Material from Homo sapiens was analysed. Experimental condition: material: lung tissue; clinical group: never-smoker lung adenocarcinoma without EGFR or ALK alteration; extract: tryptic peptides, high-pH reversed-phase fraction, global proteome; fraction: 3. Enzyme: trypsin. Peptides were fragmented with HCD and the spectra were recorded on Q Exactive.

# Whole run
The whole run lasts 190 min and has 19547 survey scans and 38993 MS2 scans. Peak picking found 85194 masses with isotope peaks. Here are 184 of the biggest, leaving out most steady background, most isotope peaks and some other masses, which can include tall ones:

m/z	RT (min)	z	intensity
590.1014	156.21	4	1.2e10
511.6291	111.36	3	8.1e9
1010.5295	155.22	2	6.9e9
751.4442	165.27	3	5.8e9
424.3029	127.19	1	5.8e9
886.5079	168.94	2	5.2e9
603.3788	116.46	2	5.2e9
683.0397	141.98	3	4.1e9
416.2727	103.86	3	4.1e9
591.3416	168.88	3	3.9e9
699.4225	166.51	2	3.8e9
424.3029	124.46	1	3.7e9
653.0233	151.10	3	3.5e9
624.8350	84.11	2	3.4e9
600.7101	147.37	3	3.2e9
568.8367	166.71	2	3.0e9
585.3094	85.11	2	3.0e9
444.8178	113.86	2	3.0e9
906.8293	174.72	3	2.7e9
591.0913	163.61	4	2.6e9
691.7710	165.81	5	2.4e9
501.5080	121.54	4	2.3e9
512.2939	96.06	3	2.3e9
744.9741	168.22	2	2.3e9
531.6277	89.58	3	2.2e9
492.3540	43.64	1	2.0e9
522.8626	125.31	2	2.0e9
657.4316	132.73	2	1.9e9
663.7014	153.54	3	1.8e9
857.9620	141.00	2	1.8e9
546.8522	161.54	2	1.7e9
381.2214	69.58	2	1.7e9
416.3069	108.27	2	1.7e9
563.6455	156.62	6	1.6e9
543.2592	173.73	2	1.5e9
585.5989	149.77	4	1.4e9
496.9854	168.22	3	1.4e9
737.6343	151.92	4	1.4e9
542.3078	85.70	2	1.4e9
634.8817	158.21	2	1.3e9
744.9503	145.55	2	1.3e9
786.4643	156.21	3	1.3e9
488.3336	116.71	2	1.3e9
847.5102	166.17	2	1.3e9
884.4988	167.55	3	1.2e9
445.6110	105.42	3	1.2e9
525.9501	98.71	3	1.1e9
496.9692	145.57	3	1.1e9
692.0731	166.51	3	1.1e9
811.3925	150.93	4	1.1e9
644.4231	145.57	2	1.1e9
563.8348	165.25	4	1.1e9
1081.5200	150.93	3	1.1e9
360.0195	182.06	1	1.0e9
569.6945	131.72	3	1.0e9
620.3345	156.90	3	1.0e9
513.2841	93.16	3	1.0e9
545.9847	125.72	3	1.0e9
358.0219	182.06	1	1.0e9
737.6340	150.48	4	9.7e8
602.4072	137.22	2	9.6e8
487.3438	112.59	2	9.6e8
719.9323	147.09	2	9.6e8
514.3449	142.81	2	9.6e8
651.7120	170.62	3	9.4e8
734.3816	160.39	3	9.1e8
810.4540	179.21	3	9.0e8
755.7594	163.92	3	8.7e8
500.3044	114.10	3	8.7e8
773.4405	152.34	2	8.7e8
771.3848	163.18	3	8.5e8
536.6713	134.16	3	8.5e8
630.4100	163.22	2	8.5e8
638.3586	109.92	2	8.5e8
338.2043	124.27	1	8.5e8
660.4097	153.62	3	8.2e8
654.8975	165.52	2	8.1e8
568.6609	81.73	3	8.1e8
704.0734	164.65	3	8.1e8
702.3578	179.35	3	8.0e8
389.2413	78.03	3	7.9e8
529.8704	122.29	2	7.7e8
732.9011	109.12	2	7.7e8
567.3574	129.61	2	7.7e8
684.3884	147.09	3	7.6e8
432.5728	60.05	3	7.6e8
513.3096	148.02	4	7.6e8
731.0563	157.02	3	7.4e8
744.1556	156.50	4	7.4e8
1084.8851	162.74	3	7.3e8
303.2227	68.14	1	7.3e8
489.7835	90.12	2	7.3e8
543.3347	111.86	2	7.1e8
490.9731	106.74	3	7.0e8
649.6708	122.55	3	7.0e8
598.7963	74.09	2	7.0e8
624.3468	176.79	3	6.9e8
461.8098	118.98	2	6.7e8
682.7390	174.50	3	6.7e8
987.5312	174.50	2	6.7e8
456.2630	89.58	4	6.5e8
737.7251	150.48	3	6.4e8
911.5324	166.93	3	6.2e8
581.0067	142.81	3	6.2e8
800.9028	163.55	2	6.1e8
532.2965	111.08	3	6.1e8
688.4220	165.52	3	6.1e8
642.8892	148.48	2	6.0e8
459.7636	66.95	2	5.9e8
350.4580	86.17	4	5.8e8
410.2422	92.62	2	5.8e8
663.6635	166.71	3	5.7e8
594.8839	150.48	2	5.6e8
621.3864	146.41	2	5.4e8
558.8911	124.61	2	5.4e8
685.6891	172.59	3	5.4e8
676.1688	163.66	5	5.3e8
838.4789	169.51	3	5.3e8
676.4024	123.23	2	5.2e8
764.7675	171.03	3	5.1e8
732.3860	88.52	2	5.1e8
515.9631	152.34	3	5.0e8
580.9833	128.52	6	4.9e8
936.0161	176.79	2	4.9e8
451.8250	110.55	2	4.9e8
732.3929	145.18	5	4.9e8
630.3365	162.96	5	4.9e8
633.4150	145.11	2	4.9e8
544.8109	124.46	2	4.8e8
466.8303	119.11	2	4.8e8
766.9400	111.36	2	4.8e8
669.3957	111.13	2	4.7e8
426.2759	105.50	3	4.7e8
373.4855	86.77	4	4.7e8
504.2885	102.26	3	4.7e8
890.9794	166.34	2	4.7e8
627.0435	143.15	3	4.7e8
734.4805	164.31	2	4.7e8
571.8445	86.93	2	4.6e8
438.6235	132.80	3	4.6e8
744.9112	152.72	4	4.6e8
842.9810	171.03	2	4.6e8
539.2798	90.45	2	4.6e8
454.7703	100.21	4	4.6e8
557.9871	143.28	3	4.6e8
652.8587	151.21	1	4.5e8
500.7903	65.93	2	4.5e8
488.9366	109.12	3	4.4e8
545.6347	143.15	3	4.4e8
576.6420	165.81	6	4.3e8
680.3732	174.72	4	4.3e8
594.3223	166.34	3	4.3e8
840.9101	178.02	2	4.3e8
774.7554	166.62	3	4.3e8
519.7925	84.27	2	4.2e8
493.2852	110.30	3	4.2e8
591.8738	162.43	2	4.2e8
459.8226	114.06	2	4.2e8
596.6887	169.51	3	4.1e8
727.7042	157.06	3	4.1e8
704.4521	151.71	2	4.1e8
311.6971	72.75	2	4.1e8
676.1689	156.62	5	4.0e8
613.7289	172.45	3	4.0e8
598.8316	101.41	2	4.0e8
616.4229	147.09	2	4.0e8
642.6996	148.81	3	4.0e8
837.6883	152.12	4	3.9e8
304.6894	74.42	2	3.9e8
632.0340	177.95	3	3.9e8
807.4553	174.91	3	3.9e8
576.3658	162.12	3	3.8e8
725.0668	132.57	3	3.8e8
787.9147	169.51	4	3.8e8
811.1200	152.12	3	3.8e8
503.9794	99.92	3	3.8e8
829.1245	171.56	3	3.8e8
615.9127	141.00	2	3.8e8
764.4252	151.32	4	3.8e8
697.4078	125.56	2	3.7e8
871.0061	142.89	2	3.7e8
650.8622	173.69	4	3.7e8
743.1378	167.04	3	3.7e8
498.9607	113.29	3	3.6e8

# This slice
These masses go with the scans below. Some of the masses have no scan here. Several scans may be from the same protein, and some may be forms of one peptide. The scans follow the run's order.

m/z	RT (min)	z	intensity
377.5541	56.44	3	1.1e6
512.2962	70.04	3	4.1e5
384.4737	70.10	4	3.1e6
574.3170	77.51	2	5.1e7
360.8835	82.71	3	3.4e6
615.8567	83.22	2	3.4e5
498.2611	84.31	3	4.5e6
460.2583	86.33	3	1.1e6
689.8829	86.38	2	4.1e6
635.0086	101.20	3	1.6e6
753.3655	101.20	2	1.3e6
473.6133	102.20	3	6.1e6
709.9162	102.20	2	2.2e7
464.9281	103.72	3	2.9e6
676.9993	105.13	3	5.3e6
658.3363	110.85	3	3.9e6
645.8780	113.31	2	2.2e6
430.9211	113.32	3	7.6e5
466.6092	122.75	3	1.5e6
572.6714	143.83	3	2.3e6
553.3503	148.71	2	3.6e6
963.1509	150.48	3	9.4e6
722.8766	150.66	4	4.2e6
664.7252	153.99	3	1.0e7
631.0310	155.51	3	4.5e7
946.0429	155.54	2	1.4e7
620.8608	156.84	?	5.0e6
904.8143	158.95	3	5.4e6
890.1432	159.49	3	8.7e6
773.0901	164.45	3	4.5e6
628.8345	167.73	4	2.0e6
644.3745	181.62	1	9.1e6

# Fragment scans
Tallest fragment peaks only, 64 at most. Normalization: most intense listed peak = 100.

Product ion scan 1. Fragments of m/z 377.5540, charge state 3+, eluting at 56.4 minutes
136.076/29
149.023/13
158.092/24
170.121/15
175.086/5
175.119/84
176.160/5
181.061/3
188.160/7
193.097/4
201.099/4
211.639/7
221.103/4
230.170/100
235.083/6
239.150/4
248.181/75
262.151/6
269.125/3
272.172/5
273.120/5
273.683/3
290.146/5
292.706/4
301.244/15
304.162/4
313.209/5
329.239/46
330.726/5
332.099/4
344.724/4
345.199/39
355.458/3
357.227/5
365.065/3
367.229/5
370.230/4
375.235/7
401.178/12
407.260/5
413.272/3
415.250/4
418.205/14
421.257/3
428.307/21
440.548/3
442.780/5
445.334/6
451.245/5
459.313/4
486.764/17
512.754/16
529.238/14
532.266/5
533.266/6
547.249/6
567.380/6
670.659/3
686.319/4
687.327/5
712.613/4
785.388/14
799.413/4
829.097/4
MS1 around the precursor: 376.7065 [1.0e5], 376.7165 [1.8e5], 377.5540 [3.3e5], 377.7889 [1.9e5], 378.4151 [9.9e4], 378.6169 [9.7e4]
Best match: [TMT6plex]-VVREQDR
Estimated probability: 95%
Matched peaks: 230.17 -> whole tag, 175.12 -> y1+, 329.24 -> b1+, 158.09 -> y1-NH3+, 428.31 -> b2+, 301.24 -> a1+, 529.24 -> y4-H2O+, 418.21 -> y3+, 785.39 -> y6-NH3+, 401.18 -> y3-NH3+, 547.25 -> y4+, 567.38 -> b3-NH3+, 273.12 -> y2-NH3+, 357.23 -> b4++, 290.15 -> y2+, 292.71 -> b3++, 686.32 -> y5-NH3+, 421.26 -> b5++

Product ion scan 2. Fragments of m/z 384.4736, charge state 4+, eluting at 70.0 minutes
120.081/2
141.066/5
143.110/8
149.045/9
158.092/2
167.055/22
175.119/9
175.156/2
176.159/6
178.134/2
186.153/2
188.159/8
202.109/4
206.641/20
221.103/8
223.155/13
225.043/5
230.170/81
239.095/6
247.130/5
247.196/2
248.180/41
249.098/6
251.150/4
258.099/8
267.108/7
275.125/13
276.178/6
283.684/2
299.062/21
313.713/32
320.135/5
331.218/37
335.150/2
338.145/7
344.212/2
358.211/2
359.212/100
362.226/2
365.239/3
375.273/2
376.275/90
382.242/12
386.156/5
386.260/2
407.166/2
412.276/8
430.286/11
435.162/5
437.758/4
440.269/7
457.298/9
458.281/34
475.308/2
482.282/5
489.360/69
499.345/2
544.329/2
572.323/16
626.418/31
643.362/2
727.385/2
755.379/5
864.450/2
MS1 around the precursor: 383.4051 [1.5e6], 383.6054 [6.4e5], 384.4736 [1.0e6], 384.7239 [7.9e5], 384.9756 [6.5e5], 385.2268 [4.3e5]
Best match: [TMT6plex]-EVNAEHHIK[TMT6plex]
Estimated probability: 99%
Matched peaks: 359.21 -> b1+, 376.28 -> y1+, 230.17 -> whole tag, 489.36 -> y2+, 331.22 -> a1+, 458.28 -> b2+, 313.71 -> y3++, 626.42 -> y3+, 572.32 -> b3+, 275.13 -> internal HH, 223.16 -> internal HI-CO, 382.24 -> y4++, 430.29 -> a2+, 267.11 -> internal EH, 440.27 -> b2-H2O+, 338.15 -> internal AEH, 249.10 -> internal EH-H2O, 320.14 -> internal AEH-H2O, 755.38 -> b5-NH3+, 482.28 -> y6++, 247.13 -> internal HH-CO, 251.15 -> internal HI, 437.76 -> y5-H2O++, 544.33 -> a3+, 643.36 -> b4+

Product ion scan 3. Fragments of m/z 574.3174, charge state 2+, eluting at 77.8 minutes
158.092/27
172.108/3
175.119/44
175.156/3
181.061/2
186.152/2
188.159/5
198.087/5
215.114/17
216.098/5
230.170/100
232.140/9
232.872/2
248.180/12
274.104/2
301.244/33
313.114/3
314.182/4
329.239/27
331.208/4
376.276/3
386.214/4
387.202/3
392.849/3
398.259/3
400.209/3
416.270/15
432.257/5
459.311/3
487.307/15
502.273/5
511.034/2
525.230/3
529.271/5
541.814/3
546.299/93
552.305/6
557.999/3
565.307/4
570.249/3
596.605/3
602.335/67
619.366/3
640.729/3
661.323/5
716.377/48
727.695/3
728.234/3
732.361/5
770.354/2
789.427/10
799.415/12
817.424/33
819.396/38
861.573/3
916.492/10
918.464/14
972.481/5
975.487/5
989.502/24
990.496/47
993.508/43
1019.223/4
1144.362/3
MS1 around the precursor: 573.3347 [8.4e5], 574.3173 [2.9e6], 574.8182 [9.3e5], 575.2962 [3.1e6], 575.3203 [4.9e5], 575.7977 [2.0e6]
Best match: [TMT6plex]-VSADNTVGR
Estimated probability: 99%
Matched peaks: 230.17 -> whole tag, 546.30 -> y5+, 602.34 -> b4+, 716.38 -> b5+, 175.12 -> y1+, 819.40 -> y8+, 301.24 -> a1+, 817.42 -> b6+, 158.09 -> y1-NH3+, 329.24 -> b1+, 215.11 -> y2-NH3+, 487.31 -> b3+, 416.27 -> b2+, 799.42 -> b6-H2O+, 789.43 -> a6+, 916.49 -> b7+, 232.14 -> y2+, 529.27 -> y5-NH3+, 732.36 -> y7+, 432.26 -> y4+, 216.10 -> internal NT, 661.32 -> y6+, 198.09 -> internal NT-H2O, 331.21 -> y3+, 565.31 -> parent-H2O++, 314.18 -> y3-NH3+, 398.26 -> b2-H2O+, 459.31 -> a3+, 274.10 -> internal SAD

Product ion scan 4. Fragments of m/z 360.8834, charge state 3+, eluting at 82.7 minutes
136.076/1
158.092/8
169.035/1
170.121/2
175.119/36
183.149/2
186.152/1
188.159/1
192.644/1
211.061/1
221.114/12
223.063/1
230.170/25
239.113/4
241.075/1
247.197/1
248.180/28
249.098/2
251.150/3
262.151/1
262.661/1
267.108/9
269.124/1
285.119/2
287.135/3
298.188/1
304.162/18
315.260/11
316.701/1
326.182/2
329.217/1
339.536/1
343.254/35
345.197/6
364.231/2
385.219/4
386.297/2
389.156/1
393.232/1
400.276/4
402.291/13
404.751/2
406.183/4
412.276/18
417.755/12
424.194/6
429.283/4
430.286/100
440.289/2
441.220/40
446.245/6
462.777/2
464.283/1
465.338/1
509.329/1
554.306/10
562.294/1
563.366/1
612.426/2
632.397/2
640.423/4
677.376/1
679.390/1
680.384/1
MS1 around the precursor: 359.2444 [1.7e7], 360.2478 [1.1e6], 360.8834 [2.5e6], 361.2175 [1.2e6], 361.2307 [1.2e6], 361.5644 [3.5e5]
Best match: [TMT6plex]-LSPLHER
Estimated probability: 99%
Matched peaks: 430.29 -> b2+, 441.22 -> y3+, 175.12 -> y1+, 343.25 -> b1+, 230.17 -> whole tag, 304.16 -> y2+, 412.28 -> b2-H2O+, 402.29 -> a2+, 221.11 -> y3++, 315.26 -> a1+, 554.31 -> y4+, 267.11 -> internal HE, 158.09 -> y1-NH3+, 424.19 -> y3-NH3+, 640.42 -> b4+, 239.11 -> internal HE-CO, 287.14 -> y2-NH3+, 251.15 -> internal LH, 612.43 -> a4+, 326.18 -> y5++, 249.10 -> internal HE-H2O, 509.33 -> b3-H2O+

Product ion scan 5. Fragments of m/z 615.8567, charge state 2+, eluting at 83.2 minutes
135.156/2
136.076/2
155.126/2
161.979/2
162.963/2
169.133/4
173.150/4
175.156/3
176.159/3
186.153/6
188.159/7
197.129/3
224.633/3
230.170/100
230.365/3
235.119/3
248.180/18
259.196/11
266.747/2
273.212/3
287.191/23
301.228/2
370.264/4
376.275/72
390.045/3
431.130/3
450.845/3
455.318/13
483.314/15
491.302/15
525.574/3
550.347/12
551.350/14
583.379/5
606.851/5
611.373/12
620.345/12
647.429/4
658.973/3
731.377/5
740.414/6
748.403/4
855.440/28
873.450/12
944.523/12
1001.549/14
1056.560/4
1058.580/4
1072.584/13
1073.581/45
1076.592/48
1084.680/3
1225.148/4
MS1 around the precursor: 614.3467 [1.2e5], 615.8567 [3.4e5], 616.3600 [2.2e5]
Best match: [TMT6plex]-GPVQEDK[TMT6plex]
Estimated probability: 99%
Matched peaks: 230.17 -> whole tag, 376.28 -> y1+, 855.44 -> b6+, 287.19 -> b1+, 491.30 -> y2+, 483.31 -> b3+, 455.32 -> a3+, 620.35 -> y3+, 611.37 -> b4+, 944.52 -> y6+, 259.20 -> a1+, 740.41 -> b5+, 606.85 -> parent-H2O++, 583.38 -> a4+, 731.38 -> y4-NH3+, 748.40 -> y4+

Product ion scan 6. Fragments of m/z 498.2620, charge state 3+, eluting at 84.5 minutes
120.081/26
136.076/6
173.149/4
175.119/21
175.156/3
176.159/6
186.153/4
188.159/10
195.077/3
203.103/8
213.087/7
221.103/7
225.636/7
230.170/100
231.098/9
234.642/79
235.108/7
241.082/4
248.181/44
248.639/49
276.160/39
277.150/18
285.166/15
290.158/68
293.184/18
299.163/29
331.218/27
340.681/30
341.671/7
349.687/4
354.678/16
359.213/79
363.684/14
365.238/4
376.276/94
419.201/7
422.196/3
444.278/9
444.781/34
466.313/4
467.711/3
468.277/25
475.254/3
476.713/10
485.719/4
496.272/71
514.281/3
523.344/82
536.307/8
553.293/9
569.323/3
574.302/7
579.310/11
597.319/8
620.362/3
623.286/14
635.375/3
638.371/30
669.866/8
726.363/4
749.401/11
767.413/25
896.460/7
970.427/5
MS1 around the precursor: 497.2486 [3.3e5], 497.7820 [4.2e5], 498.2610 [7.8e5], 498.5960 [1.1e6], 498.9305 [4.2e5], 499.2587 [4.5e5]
Best match: [TMT6plex]-EHTEEDFK[TMT6plex]
Estimated probability: 99%
Matched peaks: 230.17 -> whole tag, 376.28 -> y1+, 523.34 -> y2+, 359.21 -> b1+, 496.27 -> b2+, 290.16 -> b3-H2O++, 248.64 -> b2++, 638.37 -> y3+, 299.16 -> b3++, 331.22 -> a1+, 120.08 -> immonium F, 767.41 -> y4+, 468.28 -> a2+, 354.68 -> b4-H2O++, 363.68 -> b4++, 749.40 -> y4-H2O+, 579.31 -> b3-H2O+, 476.71 -> b6-H2O++, 231.10 -> internal TE, 203.10 -> internal TE-CO, 597.32 -> b3+, 213.09 -> internal TE-H2O, 419.20 -> b5-H2O++, 896.46 -> y5+, 970.43 -> b6+, 726.36 -> b4+, 485.72 -> b6++, 569.32 -> a3+, 620.36 -> y3-H2O+

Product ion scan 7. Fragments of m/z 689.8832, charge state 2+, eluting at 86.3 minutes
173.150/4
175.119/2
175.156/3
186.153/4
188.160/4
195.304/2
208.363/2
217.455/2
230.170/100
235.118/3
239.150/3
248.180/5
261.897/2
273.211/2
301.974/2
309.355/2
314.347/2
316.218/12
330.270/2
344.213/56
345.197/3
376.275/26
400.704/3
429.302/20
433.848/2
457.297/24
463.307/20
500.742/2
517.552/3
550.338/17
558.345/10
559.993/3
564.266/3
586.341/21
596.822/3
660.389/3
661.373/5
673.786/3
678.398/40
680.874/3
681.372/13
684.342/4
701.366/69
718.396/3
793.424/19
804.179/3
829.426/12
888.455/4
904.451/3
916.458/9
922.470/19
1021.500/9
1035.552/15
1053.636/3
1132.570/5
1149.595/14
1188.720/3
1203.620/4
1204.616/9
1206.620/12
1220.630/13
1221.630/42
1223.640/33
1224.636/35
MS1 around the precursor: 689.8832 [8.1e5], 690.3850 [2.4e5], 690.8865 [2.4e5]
Best match: [TMT6plex]-NLEDQSSK[TMT6plex]
Estimated probability: 99%
Matched peaks: 230.17 -> whole tag, 701.37 -> b4+, 344.21 -> b1+, 678.40 -> y4+, 376.28 -> y1+, 457.30 -> b2+, 586.34 -> b3+, 463.31 -> y2+, 429.30 -> a2+, 922.47 -> y6+, 793.42 -> y5+, 550.34 -> y3+, 1035.55 -> y7+, 681.37 -> parent-NH3++, 316.22 -> a1+, 829.43 -> b5+, 558.35 -> a3+, 916.46 -> b6+, 661.37 -> y4-NH3+, 684.34 -> b4-NH3+, 904.45 -> y6-H2O+, 660.39 -> y4-H2O+, 680.87 -> parent-H2O++

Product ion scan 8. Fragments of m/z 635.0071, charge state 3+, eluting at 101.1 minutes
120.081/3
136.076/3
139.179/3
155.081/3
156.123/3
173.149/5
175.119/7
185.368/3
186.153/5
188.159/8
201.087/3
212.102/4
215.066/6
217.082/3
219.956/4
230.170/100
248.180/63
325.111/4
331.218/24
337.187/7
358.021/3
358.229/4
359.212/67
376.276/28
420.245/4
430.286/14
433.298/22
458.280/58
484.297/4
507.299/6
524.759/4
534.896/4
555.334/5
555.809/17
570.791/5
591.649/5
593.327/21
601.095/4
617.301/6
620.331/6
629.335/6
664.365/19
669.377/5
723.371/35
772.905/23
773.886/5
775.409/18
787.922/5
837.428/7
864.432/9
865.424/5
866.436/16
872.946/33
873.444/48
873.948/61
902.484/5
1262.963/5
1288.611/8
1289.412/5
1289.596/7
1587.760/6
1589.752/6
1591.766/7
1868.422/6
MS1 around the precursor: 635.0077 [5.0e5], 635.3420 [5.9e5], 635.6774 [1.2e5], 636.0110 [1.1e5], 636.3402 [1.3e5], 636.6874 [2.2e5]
Best match: [TMT6plex]-EVPNGLRDEAC[Carbamidomethyl]GK[TMT6plex]
Estimated probability: 99%
Matched peaks: 230.17 -> whole tag, 359.21 -> b1+, 458.28 -> b2+, 723.37 -> y11++, 376.28 -> y1+, 331.22 -> a1+, 772.91 -> y12++, 433.30 -> y2+, 593.33 -> y3+, 664.37 -> y4+, 555.81 -> b8++, 430.29 -> a2+, 629.34 -> parent-NH3+++, 620.33 -> b9++, 669.38 -> b4+, 555.33 -> b3+, 212.10 -> internal PN, 201.09 -> internal EA

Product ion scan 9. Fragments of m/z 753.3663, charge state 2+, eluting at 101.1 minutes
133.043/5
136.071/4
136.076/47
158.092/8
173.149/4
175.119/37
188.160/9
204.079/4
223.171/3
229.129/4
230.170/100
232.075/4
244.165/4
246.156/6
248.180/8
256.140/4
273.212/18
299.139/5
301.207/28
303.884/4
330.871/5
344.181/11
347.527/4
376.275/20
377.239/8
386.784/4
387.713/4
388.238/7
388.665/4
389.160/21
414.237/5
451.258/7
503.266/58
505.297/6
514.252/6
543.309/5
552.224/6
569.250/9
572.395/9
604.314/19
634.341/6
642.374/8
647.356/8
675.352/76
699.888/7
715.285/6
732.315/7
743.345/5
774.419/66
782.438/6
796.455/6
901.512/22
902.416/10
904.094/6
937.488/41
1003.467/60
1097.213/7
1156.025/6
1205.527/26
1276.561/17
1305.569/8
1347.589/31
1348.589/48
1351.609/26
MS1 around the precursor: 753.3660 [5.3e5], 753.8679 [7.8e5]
Best match: none found

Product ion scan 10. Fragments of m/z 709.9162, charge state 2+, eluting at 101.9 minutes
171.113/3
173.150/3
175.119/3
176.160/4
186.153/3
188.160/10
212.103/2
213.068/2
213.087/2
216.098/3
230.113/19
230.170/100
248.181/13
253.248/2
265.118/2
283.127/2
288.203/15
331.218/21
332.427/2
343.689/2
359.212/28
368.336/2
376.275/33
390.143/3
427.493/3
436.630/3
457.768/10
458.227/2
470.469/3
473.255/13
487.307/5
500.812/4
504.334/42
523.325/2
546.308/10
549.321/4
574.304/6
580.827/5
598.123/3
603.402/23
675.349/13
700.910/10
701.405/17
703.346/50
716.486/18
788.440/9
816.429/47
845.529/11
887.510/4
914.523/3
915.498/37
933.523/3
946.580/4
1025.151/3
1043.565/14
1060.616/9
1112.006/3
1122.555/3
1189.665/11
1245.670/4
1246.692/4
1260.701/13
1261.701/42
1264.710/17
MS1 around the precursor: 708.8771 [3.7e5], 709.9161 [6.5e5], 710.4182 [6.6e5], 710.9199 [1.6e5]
Best match: [TMT6plex]-ENTELVQK[TMT6plex]
Estimated probability: 99%
Matched peaks: 230.17 -> whole tag, 703.35 -> b4+, 816.43 -> b5+, 504.33 -> y2+, 915.50 -> b6+, 376.28 -> y1+, 359.21 -> b1+, 603.40 -> y3+, 331.22 -> a1+, 716.49 -> y4+, 701.41 -> parent-NH3++, 1043.57 -> b7+, 675.35 -> a4+, 473.26 -> b2+, 845.53 -> y5+, 546.31 -> a3+, 700.91 -> parent-H2O++, 1060.62 -> y7+, 574.30 -> b3+, 487.31 -> y2-NH3+, 946.58 -> y6+, 216.10 -> internal NT, 458.23 -> internal NTEL

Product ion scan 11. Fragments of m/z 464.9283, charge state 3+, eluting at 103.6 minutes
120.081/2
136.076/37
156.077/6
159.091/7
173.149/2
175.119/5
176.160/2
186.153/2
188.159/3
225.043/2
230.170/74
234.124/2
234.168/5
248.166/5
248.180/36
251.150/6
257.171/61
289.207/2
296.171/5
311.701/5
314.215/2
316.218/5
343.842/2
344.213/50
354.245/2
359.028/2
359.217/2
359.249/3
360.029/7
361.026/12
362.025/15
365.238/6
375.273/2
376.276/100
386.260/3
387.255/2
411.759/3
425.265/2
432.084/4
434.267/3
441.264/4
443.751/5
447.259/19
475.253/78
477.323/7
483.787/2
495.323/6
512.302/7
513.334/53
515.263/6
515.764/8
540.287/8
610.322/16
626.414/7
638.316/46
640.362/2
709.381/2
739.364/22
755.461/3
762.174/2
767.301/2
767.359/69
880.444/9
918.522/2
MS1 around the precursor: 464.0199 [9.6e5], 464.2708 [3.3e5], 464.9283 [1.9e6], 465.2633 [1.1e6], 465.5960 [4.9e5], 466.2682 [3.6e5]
Best match: [TMT6plex]-NMYELHK[TMT6plex]
Estimated probability: 99%
Matched peaks: 376.28 -> y1+, 475.25 -> b2+, 230.17 -> whole tag, 767.36 -> b4+, 257.17 -> y2++, 513.33 -> y2+, 344.21 -> b1+, 638.32 -> b3+, 136.08 -> immonium Y, 739.36 -> a4+, 447.26 -> a2+, 610.32 -> a3+, 880.44 -> b5+, 626.41 -> y3+, 495.32 -> y2-H2O+, 251.15 -> internal LH, 316.22 -> a1+, 755.46 -> y4+, 359.25 -> y1-NH3+, 918.52 -> y5+

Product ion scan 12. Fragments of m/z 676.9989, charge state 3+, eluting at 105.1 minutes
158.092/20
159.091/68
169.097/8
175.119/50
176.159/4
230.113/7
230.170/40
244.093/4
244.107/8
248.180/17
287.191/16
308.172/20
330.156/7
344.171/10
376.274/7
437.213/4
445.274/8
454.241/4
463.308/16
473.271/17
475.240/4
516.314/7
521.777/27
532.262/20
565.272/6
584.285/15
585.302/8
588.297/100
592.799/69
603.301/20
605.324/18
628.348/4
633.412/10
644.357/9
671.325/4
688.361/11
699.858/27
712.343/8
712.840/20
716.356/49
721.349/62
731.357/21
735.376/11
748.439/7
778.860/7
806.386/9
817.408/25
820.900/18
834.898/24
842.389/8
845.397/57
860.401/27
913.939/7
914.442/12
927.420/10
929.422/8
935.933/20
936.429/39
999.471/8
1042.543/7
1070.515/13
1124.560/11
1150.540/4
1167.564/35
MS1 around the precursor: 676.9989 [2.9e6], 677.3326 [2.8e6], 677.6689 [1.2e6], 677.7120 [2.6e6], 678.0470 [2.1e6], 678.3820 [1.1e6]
Best match: [TMT6plex]-GWDQEPAREQAGGGWR
Estimated probability: 99%
Matched peaks: 588.30 -> b3+, 592.80 -> y11++, 159.09 -> immonium W, 721.35 -> y13++, 845.40 -> b5+, 175.12 -> y1+, 716.36 -> b4+, 230.17 -> whole tag, 1167.56 -> y11-NH3+, 860.40 -> y8+, 817.41 -> a5+, 834.90 -> b14++, 731.36 -> y7+, 532.26 -> y5+, 712.84 -> y13-NH3++, 603.30 -> y6+, 158.09 -> y1-NH3+, 473.27 -> b2+, 287.19 -> b1+, 584.29 -> y11-NH3++, 1070.52 -> y10-NH3+, 688.36 -> a4+, 344.17 -> y2-NH3+, 806.39 -> b13++, 842.39 -> y8-H2O+, 244.11 -> internal GW, 999.47 -> y9-NH3+, 585.30 -> b8++, 445.27 -> a2+, 169.10 -> internal PA, 712.34 -> y13-H2O++, 778.86 -> y14++, 454.24 -> internal EPAR, 244.09 -> internal DQ, 475.24 -> y4+, 671.33 -> parent-NH3+++

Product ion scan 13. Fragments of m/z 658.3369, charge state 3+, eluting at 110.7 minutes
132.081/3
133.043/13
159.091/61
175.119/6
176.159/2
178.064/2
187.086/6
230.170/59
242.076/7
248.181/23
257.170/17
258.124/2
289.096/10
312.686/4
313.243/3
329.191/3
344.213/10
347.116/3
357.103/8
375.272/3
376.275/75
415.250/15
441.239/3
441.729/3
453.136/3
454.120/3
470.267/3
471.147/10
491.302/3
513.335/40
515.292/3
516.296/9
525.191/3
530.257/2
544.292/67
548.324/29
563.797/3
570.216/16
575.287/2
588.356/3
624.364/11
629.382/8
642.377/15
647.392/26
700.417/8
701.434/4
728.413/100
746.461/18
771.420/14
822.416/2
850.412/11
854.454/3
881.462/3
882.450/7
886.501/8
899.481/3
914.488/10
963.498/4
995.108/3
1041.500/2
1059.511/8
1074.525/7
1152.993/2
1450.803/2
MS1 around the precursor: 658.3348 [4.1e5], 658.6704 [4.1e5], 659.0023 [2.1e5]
Best match: [TMT6plex]-NAELAWC[Carbamidomethyl]QEEHK[TMT6plex]
Estimated probability: 99%
Matched peaks: 728.41 -> b5+, 376.28 -> y1+, 544.29 -> b3+, 159.09 -> immonium W, 230.17 -> whole tag, 513.34 -> y2+, 257.17 -> y2++, 415.25 -> b2+, 642.38 -> y3+, 771.42 -> y4+, 133.04 -> immonium C(cam), 624.36 -> y3-H2O+, 289.10 -> internal C[Carbamidomethyl]Q, 344.21 -> b1+, 914.49 -> b6+, 516.30 -> a3+, 886.50 -> a6+, 1059.51 -> y6+, 700.42 -> a5+, 1074.53 -> b7+, 882.45 -> y5-NH3+, 312.69 -> y3-H2O++, 899.48 -> y5+, 347.12 -> internal WC[Carbamidomethyl], 441.73 -> y5-NH3++, 441.24 -> y5-H2O++, 881.46 -> y5-H2O+, 258.12 -> internal AW, 530.26 -> y6++, 1041.50 -> y6-H2O+

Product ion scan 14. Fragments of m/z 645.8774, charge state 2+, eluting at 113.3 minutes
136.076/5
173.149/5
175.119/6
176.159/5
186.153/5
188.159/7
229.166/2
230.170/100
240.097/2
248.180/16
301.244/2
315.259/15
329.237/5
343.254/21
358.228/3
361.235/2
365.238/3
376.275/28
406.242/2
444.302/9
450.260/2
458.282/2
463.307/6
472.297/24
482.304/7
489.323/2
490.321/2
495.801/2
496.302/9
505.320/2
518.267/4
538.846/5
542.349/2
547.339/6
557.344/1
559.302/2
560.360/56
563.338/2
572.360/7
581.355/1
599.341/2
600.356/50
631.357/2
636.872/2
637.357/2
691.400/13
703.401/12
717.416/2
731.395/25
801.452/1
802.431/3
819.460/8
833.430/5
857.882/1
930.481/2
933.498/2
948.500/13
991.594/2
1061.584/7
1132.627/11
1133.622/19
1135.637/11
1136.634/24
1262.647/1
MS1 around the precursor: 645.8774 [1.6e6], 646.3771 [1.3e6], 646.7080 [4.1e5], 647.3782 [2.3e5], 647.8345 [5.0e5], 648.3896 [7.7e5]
Best match: [TMT6plex]-LEQMPSK[TMT6plex]
Estimated probability: 99%
Matched peaks: 230.17 -> whole tag, 560.36 -> y3+, 600.36 -> b3+, 376.28 -> y1+, 731.40 -> b4+, 472.30 -> b2+, 343.25 -> b1+, 315.26 -> a1+, 948.50 -> y6+, 691.40 -> y4+, 703.40 -> a4+, 444.30 -> a2+, 819.46 -> y5+, 572.36 -> a3+, 463.31 -> y2+, 802.43 -> y5-NH3+, 636.87 -> parent-H2O++, 542.35 -> y3-H2O+, 801.45 -> y5-H2O+

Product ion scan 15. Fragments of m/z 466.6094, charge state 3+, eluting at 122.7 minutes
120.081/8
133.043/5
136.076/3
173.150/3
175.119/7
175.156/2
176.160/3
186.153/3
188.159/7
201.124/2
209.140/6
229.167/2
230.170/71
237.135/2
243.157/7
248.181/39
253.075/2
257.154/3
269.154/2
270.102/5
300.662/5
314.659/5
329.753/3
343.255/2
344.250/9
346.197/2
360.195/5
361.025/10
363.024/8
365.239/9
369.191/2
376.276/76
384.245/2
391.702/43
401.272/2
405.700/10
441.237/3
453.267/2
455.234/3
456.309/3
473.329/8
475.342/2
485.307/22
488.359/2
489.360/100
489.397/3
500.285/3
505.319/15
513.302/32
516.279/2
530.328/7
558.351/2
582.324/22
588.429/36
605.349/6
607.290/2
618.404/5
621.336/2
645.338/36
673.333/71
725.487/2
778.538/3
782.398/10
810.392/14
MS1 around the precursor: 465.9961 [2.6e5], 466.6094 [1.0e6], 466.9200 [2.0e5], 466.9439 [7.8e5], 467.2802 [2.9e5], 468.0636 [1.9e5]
Best match: [TMT6plex]-PWC[Carbamidomethyl]HVLK[TMT6plex]
Estimated probability: 98%
Matched peaks: 489.36 -> y2+, 376.28 -> y1+, 673.33 -> b3+, 230.17 -> whole tag, 645.34 -> a3+, 588.43 -> y3+, 513.30 -> b2+, 485.31 -> a2+, 810.39 -> b4+, 782.40 -> a4+, 405.70 -> b4++, 209.14 -> internal HV-CO, 133.04 -> immonium C(cam), 455.23 -> b5++, 725.49 -> y4+, 237.14 -> internal HV

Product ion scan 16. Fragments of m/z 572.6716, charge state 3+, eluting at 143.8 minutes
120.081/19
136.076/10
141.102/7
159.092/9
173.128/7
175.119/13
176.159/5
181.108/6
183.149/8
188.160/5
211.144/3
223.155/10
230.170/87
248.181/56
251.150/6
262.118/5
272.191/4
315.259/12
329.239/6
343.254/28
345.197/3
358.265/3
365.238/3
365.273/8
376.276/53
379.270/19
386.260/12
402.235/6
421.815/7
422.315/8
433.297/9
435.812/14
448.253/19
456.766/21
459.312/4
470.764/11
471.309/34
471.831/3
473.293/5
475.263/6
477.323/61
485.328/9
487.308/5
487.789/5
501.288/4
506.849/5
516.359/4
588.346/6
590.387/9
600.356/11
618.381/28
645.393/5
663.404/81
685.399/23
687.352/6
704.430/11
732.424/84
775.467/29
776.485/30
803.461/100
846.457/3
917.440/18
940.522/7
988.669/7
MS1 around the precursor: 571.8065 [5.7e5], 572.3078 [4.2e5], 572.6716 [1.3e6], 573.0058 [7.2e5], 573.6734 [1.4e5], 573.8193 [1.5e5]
Best match: [TMT6plex]-IQFNAHIWTK[TMT6plex]
Estimated probability: 99%
Matched peaks: 803.46 -> b5+, 230.17 -> whole tag, 732.42 -> b4+, 663.40 -> y3+, 477.32 -> y2+, 376.28 -> y1+, 471.31 -> b2+, 776.49 -> y4+, 775.47 -> a5+, 618.38 -> b3+, 343.25 -> b1+, 120.08 -> immonium F, 315.26 -> a1+, 704.43 -> a4+, 470.76 -> b6++, 223.16 -> internal HI-CO, 159.09 -> immonium W, 590.39 -> a3+, 940.52 -> b6+, 251.15 -> internal HI, 645.39 -> y3-H2O+, 262.12 -> internal FN, 459.31 -> y2-H2O+, 358.27 -> y1-H2O+

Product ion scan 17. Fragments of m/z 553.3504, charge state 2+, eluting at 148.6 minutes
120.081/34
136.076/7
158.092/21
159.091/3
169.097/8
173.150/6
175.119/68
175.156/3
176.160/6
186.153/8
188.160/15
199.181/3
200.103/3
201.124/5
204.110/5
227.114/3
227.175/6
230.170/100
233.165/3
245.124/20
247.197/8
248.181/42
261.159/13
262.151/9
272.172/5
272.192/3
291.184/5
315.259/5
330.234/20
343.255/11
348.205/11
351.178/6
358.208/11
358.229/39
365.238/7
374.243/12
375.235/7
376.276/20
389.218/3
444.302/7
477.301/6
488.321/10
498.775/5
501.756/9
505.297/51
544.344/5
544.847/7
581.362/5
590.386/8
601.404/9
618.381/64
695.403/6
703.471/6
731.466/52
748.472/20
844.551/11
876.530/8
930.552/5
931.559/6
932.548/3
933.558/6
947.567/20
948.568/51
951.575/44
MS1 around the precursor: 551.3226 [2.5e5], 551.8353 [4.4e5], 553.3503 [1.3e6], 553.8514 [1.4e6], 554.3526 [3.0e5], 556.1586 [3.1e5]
Best match: [TMT6plex]-QFLLLSR
Estimated probability: 99%
Matched peaks: 230.17 -> whole tag, 175.12 -> y1+, 618.38 -> b3+, 731.47 -> b4+, 505.30 -> b2+, 358.23 -> b1+, 120.08 -> immonium F, 158.09 -> y1-NH3+, 748.47 -> y6+, 245.12 -> y2-NH3+, 330.23 -> a1+, 261.16 -> internal FL, 374.24 -> internal FLL, 844.55 -> b5+, 358.21 -> y3-NH3+, 488.32 -> y4+, 262.15 -> y2+, 601.40 -> y5+, 590.39 -> a3+, 375.24 -> y3+, 477.30 -> a2+, 703.47 -> a4+, 227.18 -> internal LL, 201.12 -> internal LS, 544.34 -> parent-H2O++, 199.18 -> internal LL-CO, 233.17 -> internal FL-CO

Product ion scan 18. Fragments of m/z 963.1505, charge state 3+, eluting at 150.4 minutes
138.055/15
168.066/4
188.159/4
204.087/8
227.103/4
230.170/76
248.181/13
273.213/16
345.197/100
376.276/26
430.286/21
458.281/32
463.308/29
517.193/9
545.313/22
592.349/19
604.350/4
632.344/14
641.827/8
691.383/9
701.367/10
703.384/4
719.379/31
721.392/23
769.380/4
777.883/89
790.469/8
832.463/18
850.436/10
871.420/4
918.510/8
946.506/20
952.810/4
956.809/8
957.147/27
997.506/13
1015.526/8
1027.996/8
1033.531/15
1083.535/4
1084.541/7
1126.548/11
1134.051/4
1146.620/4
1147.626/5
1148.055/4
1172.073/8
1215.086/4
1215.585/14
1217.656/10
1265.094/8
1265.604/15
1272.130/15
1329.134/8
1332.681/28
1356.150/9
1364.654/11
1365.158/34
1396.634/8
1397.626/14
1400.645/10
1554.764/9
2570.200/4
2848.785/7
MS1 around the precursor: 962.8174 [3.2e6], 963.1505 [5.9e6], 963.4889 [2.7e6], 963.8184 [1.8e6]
Best match: [TMT6plex]-DISSSLNSLADSNAREFEEESK[TMT6plex] as its M+1 isotope
Estimated probability: 99%
Matched peaks: 345.20 -> b1+, 777.88 -> y11++, 230.17 -> whole tag, 458.28 -> b2+, 719.38 -> b5+, 463.31 -> y2+, 1332.68 -> b11+, 957.15 -> parent-NH3+++, 376.28 -> y1+, 721.39 -> y4+, 545.31 -> b3+, 430.29 -> a2+, 946.51 -> b7+, 592.35 -> y3+, 832.46 -> b6+, 1033.53 -> b8+, 1215.59 -> y20++ isotope, 632.34 -> b4+, 997.51 -> y6+, 1126.55 -> y7+, 850.44 -> y5+, 701.37 -> b5-H2O+, 1217.66 -> b10+, 1554.76 -> y11+, 691.38 -> a5+, 918.51 -> a7+, 956.81 -> parent-H2O+++, 641.83 -> y8++, 1015.53 -> b8-H2O+, 1028.00 -> y16++, 1084.54 -> y17++, 1147.63 -> b9+ isotope, 1215.09 -> y20++, 1148.06 -> b19++, 703.38 -> y4-H2O+, 604.35 -> a4+, 1146.62 -> b9+, 1083.54 -> b18++

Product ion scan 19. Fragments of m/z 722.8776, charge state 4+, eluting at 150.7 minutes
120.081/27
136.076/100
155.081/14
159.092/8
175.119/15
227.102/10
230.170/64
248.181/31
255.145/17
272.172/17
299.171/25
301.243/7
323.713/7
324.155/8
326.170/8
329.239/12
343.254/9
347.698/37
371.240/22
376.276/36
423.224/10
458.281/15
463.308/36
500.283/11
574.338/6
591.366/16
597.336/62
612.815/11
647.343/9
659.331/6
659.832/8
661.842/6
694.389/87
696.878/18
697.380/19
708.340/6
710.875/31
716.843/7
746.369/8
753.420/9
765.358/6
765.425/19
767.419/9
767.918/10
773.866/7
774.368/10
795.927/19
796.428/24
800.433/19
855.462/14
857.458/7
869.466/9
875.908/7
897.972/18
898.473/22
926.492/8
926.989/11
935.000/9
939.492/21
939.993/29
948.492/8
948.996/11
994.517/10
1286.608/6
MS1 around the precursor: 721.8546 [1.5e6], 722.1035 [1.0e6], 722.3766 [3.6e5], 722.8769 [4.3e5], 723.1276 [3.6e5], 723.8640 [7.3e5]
Best match: [TMT6plex]-VELNDGHFM[Oxidation]PVLGFGTYAPPEVPR as its M+1 isotope
Estimated probability: 80%
Lower-ranked matches: [TMT6plex]-VELNDGHFMP[Oxidation]VLGFGTYAPPEVPR as its M+1 isotope (10%)
Too few site-determining ions to place the modification firmly.
Matched peaks under the best match: 136.08 -> immonium Y, 694.39 -> y6+, 230.17 -> whole tag, 597.34 -> y5+, 347.70 -> y6++, 120.08 -> immonium F, 299.17 -> y5++, 371.24 -> y3+, 765.43 -> y7+, 800.43 -> b5+, 255.15 -> y2-NH3+, 272.17 -> y2+, 458.28 -> b2+, 175.12 -> y1+, 329.24 -> b1+, 500.28 -> y4+, 423.22 -> internal PPEV, 994.52 -> b7+, 227.10 -> internal PE, 324.16 -> internal PPE, 326.17 -> internal PEV, 301.24 -> a1+, 857.46 -> b6+

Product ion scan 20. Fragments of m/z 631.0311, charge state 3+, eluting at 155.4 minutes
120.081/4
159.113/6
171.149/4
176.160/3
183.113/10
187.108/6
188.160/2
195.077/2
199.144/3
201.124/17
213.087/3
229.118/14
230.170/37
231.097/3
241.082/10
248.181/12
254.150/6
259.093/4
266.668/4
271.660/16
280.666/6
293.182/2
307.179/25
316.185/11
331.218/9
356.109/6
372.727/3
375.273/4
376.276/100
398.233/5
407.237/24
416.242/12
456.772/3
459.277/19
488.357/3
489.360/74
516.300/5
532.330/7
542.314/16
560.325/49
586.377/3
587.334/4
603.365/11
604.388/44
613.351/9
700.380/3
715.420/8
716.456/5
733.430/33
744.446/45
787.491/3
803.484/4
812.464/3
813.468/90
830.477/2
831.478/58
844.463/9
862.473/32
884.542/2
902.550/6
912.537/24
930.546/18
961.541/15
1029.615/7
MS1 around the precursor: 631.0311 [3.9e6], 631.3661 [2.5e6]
Best match: [TMT6plex]-TQTAISVVEEDLK[TMT6plex]
Estimated probability: 99%
Matched peaks: 376.28 -> y1+, 813.47 -> b6-H2O+, 489.36 -> y2+, 831.48 -> b6+, 560.33 -> b3+, 744.45 -> b5+, 604.39 -> y3+, 230.17 -> whole tag, 733.43 -> y4+, 862.47 -> y5+, 912.54 -> b7-H2O+, 459.28 -> b2+, 930.55 -> b7+, 201.12 -> internal IS, 542.31 -> b3-H2O+, 961.54 -> y6+, 229.12 -> internal VE, 183.11 -> internal IS-H2O, 241.08 -> internal EE-H2O, 331.22 -> b1+, 844.46 -> y5-H2O+, 613.35 -> b4-H2O+, 715.42 -> y4-H2O+, 532.33 -> a3+, 1029.62 -> b8+, 187.11 -> internal SV, 159.11 -> internal SV-CO, 902.55 -> a7+, 716.46 -> a5+, 171.15 -> internal VV-CO, 803.48 -> a6+, 259.09 -> internal EE, 199.14 -> internal VV, 231.10 -> internal EE-CO, 586.38 -> y3-H2O+

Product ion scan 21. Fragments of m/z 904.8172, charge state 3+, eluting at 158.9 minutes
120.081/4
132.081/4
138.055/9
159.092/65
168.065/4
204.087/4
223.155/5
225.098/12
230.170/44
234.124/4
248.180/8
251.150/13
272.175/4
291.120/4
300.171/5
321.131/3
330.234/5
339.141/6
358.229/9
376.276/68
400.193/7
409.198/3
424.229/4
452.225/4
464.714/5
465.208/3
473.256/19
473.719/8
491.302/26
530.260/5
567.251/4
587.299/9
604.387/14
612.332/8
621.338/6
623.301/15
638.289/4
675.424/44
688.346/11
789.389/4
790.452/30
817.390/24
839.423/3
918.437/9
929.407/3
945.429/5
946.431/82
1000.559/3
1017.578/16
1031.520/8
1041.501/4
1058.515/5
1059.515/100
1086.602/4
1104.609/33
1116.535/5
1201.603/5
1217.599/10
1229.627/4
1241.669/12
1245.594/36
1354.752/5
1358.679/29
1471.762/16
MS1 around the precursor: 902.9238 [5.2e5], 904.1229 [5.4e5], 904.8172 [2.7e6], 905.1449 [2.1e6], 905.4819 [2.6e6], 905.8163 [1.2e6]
Best match: [TMT6plex]-QDNTEELWLLHSNIDAIDK[TMT6plex]
Estimated probability: 99%
Matched peaks: 1059.52 -> b7+, 946.43 -> b6+, 376.28 -> y1+, 159.09 -> immonium W, 230.17 -> whole tag, 675.42 -> y4+, 1245.59 -> b8+, 1104.61 -> y8+, 790.45 -> y5+, 1358.68 -> b9+, 491.30 -> y2+, 817.39 -> b5+, 473.26 -> b2+, 1017.58 -> y7+, 1471.76 -> b10+, 604.39 -> y3+, 251.15 -> internal LH, 225.10 -> internal HS, 1241.67 -> y9+, 688.35 -> b4+, 1217.60 -> a8+, 587.30 -> b3+, 918.44 -> a6+, 358.23 -> b1+, 612.33 -> y9-H2O++, 1031.52 -> a7+, 621.34 -> y9++, 339.14 -> internal HSN, 300.17 -> internal LW, 1354.75 -> y10+, 223.16 -> internal LH-CO, 330.23 -> a1+, 452.23 -> internal LHSN, 272.18 -> internal LW-CO, 789.39 -> a5+, 1041.50 -> b7-H2O+, 1086.60 -> y8-H2O+, 1000.56 -> y7-NH3+, 321.13 -> internal HSN-H2O, 839.42 -> b12-H2O++, 929.41 -> b6-NH3+

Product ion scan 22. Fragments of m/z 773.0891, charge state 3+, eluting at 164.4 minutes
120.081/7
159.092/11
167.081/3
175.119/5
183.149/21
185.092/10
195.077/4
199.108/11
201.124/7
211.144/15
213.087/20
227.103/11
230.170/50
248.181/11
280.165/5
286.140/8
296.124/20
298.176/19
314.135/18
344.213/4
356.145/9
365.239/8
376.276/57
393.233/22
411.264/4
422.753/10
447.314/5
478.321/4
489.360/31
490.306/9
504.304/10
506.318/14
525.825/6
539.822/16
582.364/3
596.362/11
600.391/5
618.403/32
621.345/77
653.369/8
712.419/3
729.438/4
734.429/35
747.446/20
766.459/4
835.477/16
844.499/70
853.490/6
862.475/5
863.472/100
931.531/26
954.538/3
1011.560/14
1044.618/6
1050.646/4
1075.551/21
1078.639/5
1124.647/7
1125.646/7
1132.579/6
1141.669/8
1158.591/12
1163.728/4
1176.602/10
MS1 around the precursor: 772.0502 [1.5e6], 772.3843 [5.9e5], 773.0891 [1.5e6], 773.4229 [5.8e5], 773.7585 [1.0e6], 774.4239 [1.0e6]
Best match: [TMT6plex]-YIDLEPDTPLSPEELK[TMT6plex]
Estimated probability: 99%
Matched peaks: 863.47 -> b5+, 621.35 -> b3+, 844.50 -> y5+, 376.28 -> y1+, 230.17 -> whole tag, 734.43 -> b4+, 618.40 -> y3+, 489.36 -> y2+, 931.53 -> y6+, 393.23 -> b1+, 1075.55 -> b7+, 183.15 -> internal PL-CO, 213.09 -> internal PD, 296.12 -> internal PDT-H2O, 747.45 -> y4+, 298.18 -> internal PLS, 314.14 -> internal PDT, 835.48 -> a5+, 211.14 -> internal PL, 506.32 -> b2+, 1158.59 -> b8-H2O+, 199.11 -> internal TP, 227.10 -> internal EP, 1176.60 -> b8+, 422.75 -> y5++, 185.09 -> internal SP, 356.15 -> internal PEE, 1141.67 -> y8+, 365.24 -> a1+, 1125.65 -> y8-NH3+ isotope, 1124.65 -> y8-NH3+, 201.12 -> internal LS, 1044.62 -> y7+, 600.39 -> y3-H2O+, 280.17 -> internal PLS-H2O, 478.32 -> a2+, 729.44 -> y4-H2O+, 167.08 -> internal SP-H2O

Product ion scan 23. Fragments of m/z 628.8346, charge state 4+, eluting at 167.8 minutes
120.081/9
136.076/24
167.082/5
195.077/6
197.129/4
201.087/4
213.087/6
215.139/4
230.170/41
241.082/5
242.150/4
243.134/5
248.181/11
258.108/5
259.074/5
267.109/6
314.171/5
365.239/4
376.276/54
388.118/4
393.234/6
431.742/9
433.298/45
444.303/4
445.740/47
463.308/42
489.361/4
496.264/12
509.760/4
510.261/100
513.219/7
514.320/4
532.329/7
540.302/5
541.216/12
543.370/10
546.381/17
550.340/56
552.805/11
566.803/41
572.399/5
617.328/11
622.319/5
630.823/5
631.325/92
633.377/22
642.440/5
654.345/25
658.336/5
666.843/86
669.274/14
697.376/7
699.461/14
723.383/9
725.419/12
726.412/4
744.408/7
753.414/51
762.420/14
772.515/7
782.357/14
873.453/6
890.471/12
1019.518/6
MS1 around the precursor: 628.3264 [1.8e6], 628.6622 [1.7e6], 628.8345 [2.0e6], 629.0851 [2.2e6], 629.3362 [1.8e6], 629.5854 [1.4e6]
Best match: [TMT6plex]-YFNVHELEALLQEM[Oxidation]SSK[TMT6plex]
Estimated probability: 99%
Matched peaks: 510.26 -> b6++, 631.33 -> b8++, 666.84 -> b9++, 550.34 -> y3+, 376.28 -> y1+, 753.41 -> b4+, 445.74 -> b5++, 463.31 -> y2+, 566.80 -> b7++, 230.17 -> whole tag, 654.35 -> b3+, 136.08 -> immonium Y, 633.38 -> y4-CH4SO+, 762.42 -> y5-CH4SO+, 890.47 -> b5+, 725.42 -> a4+, 120.08 -> immonium F, 723.38 -> b10++, 532.33 -> y3-H2O+, 697.38 -> y4+, 873.45 -> b5-NH3+, 267.11 -> internal HE, 393.23 -> b1+, 1019.52 -> b6+, 540.30 -> b2+, 622.32 -> b8-H2O++, 243.13 -> internal EL, 258.11 -> internal QE, 314.17 -> internal LEA, 365.24 -> a1+, 215.14 -> internal EL-CO, 242.15 -> internal LQ, 201.09 -> internal EA

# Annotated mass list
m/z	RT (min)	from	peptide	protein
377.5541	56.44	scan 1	[TMT6plex]-VVREQDR	PLEKHA6
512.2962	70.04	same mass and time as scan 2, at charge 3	[TMT6plex]-EVNAEHHIK[TMT6plex]	MIA3
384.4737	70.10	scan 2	[TMT6plex]-EVNAEHHIK[TMT6plex]	MIA3
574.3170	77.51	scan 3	[TMT6plex]-VSADNTVGR	EIF3F
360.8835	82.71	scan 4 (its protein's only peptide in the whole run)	[TMT6plex]-LSPLHER	PSMB9 (rests on one peptide)
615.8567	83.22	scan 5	[TMT6plex]-GPVQEDK[TMT6plex]	RFTN1
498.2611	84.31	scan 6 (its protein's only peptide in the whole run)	[TMT6plex]-EHTEEDFK[TMT6plex]	MRPL48 (rests on one peptide)
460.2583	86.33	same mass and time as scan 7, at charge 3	[TMT6plex]-NLEDQSSK[TMT6plex]	RFTN1
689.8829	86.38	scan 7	[TMT6plex]-NLEDQSSK[TMT6plex]	RFTN1
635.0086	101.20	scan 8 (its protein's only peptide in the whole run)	[TMT6plex]-EVPNGLRDEAC[Carbamidomethyl]GK[TMT6plex]	RNF31 (rests on one peptide)
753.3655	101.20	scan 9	unlabelled	-
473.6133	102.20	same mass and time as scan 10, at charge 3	[TMT6plex]-ENTELVQK[TMT6plex]	MIA3
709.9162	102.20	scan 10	[TMT6plex]-ENTELVQK[TMT6plex]	MIA3
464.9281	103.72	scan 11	[TMT6plex]-NMYELHK[TMT6plex]	EIF3F
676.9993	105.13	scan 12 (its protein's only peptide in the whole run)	[TMT6plex]-GWDQEPAREQAGGGWR	LSR (rests on one peptide)
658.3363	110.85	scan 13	[TMT6plex]-NAELAWC[Carbamidomethyl]QEEHK[TMT6plex]	OGDH
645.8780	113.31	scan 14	[TMT6plex]-LEQMPSK[TMT6plex]	PARP1
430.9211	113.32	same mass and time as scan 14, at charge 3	[TMT6plex]-LEQMPSK[TMT6plex]	PARP1
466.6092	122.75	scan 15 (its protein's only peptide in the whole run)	[TMT6plex]-PWC[Carbamidomethyl]HVLK[TMT6plex]	PLAT (rests on one peptide)
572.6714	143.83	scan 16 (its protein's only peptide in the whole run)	[TMT6plex]-IQFNAHIWTK[TMT6plex]	OSBPL9 (rests on one peptide)
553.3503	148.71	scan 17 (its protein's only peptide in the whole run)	[TMT6plex]-QFLLLSR	HECTD3 (rests on one peptide)
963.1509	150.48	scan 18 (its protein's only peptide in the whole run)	[TMT6plex]-DISSSLNSLADSNAREFEEESK[TMT6plex] as its M+1 isotope	MTA2 (rests on one peptide)
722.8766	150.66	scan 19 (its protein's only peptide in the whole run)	[TMT6plex]-VELNDGHFM[Oxidation]PVLGFGTYAPPEVPR as its M+1 isotope (site uncertain)	AKR1C4 (rests on one peptide)
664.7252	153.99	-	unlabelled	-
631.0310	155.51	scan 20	[TMT6plex]-TQTAISVVEEDLK[TMT6plex]	MIA3
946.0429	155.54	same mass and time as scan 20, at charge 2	[TMT6plex]-TQTAISVVEEDLK[TMT6plex]	MIA3
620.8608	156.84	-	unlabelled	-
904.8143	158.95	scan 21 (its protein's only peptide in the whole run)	[TMT6plex]-QDNTEELWLLHSNIDAIDK[TMT6plex]	MTMR9 (rests on one peptide)
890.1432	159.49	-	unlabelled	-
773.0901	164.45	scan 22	[TMT6plex]-YIDLEPDTPLSPEELK[TMT6plex]	PLEKHA6
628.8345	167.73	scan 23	[TMT6plex]-YFNVHELEALLQEM[Oxidation]SSK[TMT6plex]	MIA3
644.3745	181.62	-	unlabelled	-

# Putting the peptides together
- Scans 1 and 22: 2 peptides of Pleckstrin homology domain-containing family A member 6 (PLEKHA6, Q9Y2H5). These scans cover residues 543-549 and 930-945 of its 1048 residues.
- Scans 2, 10, 20 and 23: 4 peptides of Transport and Golgi organization protein 1 homolog (MIA3, Q5JRA6). These scans cover residues 457-465, 942-958, 1226-1233 and 1460-1472 of its 1907 residues.
- Scans 3 and 11: 2 peptides of Eukaryotic translation initiation factor 3 subunit F (EIF3F, O00303). These scans cover residues 155-161 and 298-306 of its 357 residues.
- Scans 5 and 7: 2 peptides of Raftlin (RFTN1, Q14699). These scans cover residues 480-487 and 510-516 of its 578 residues.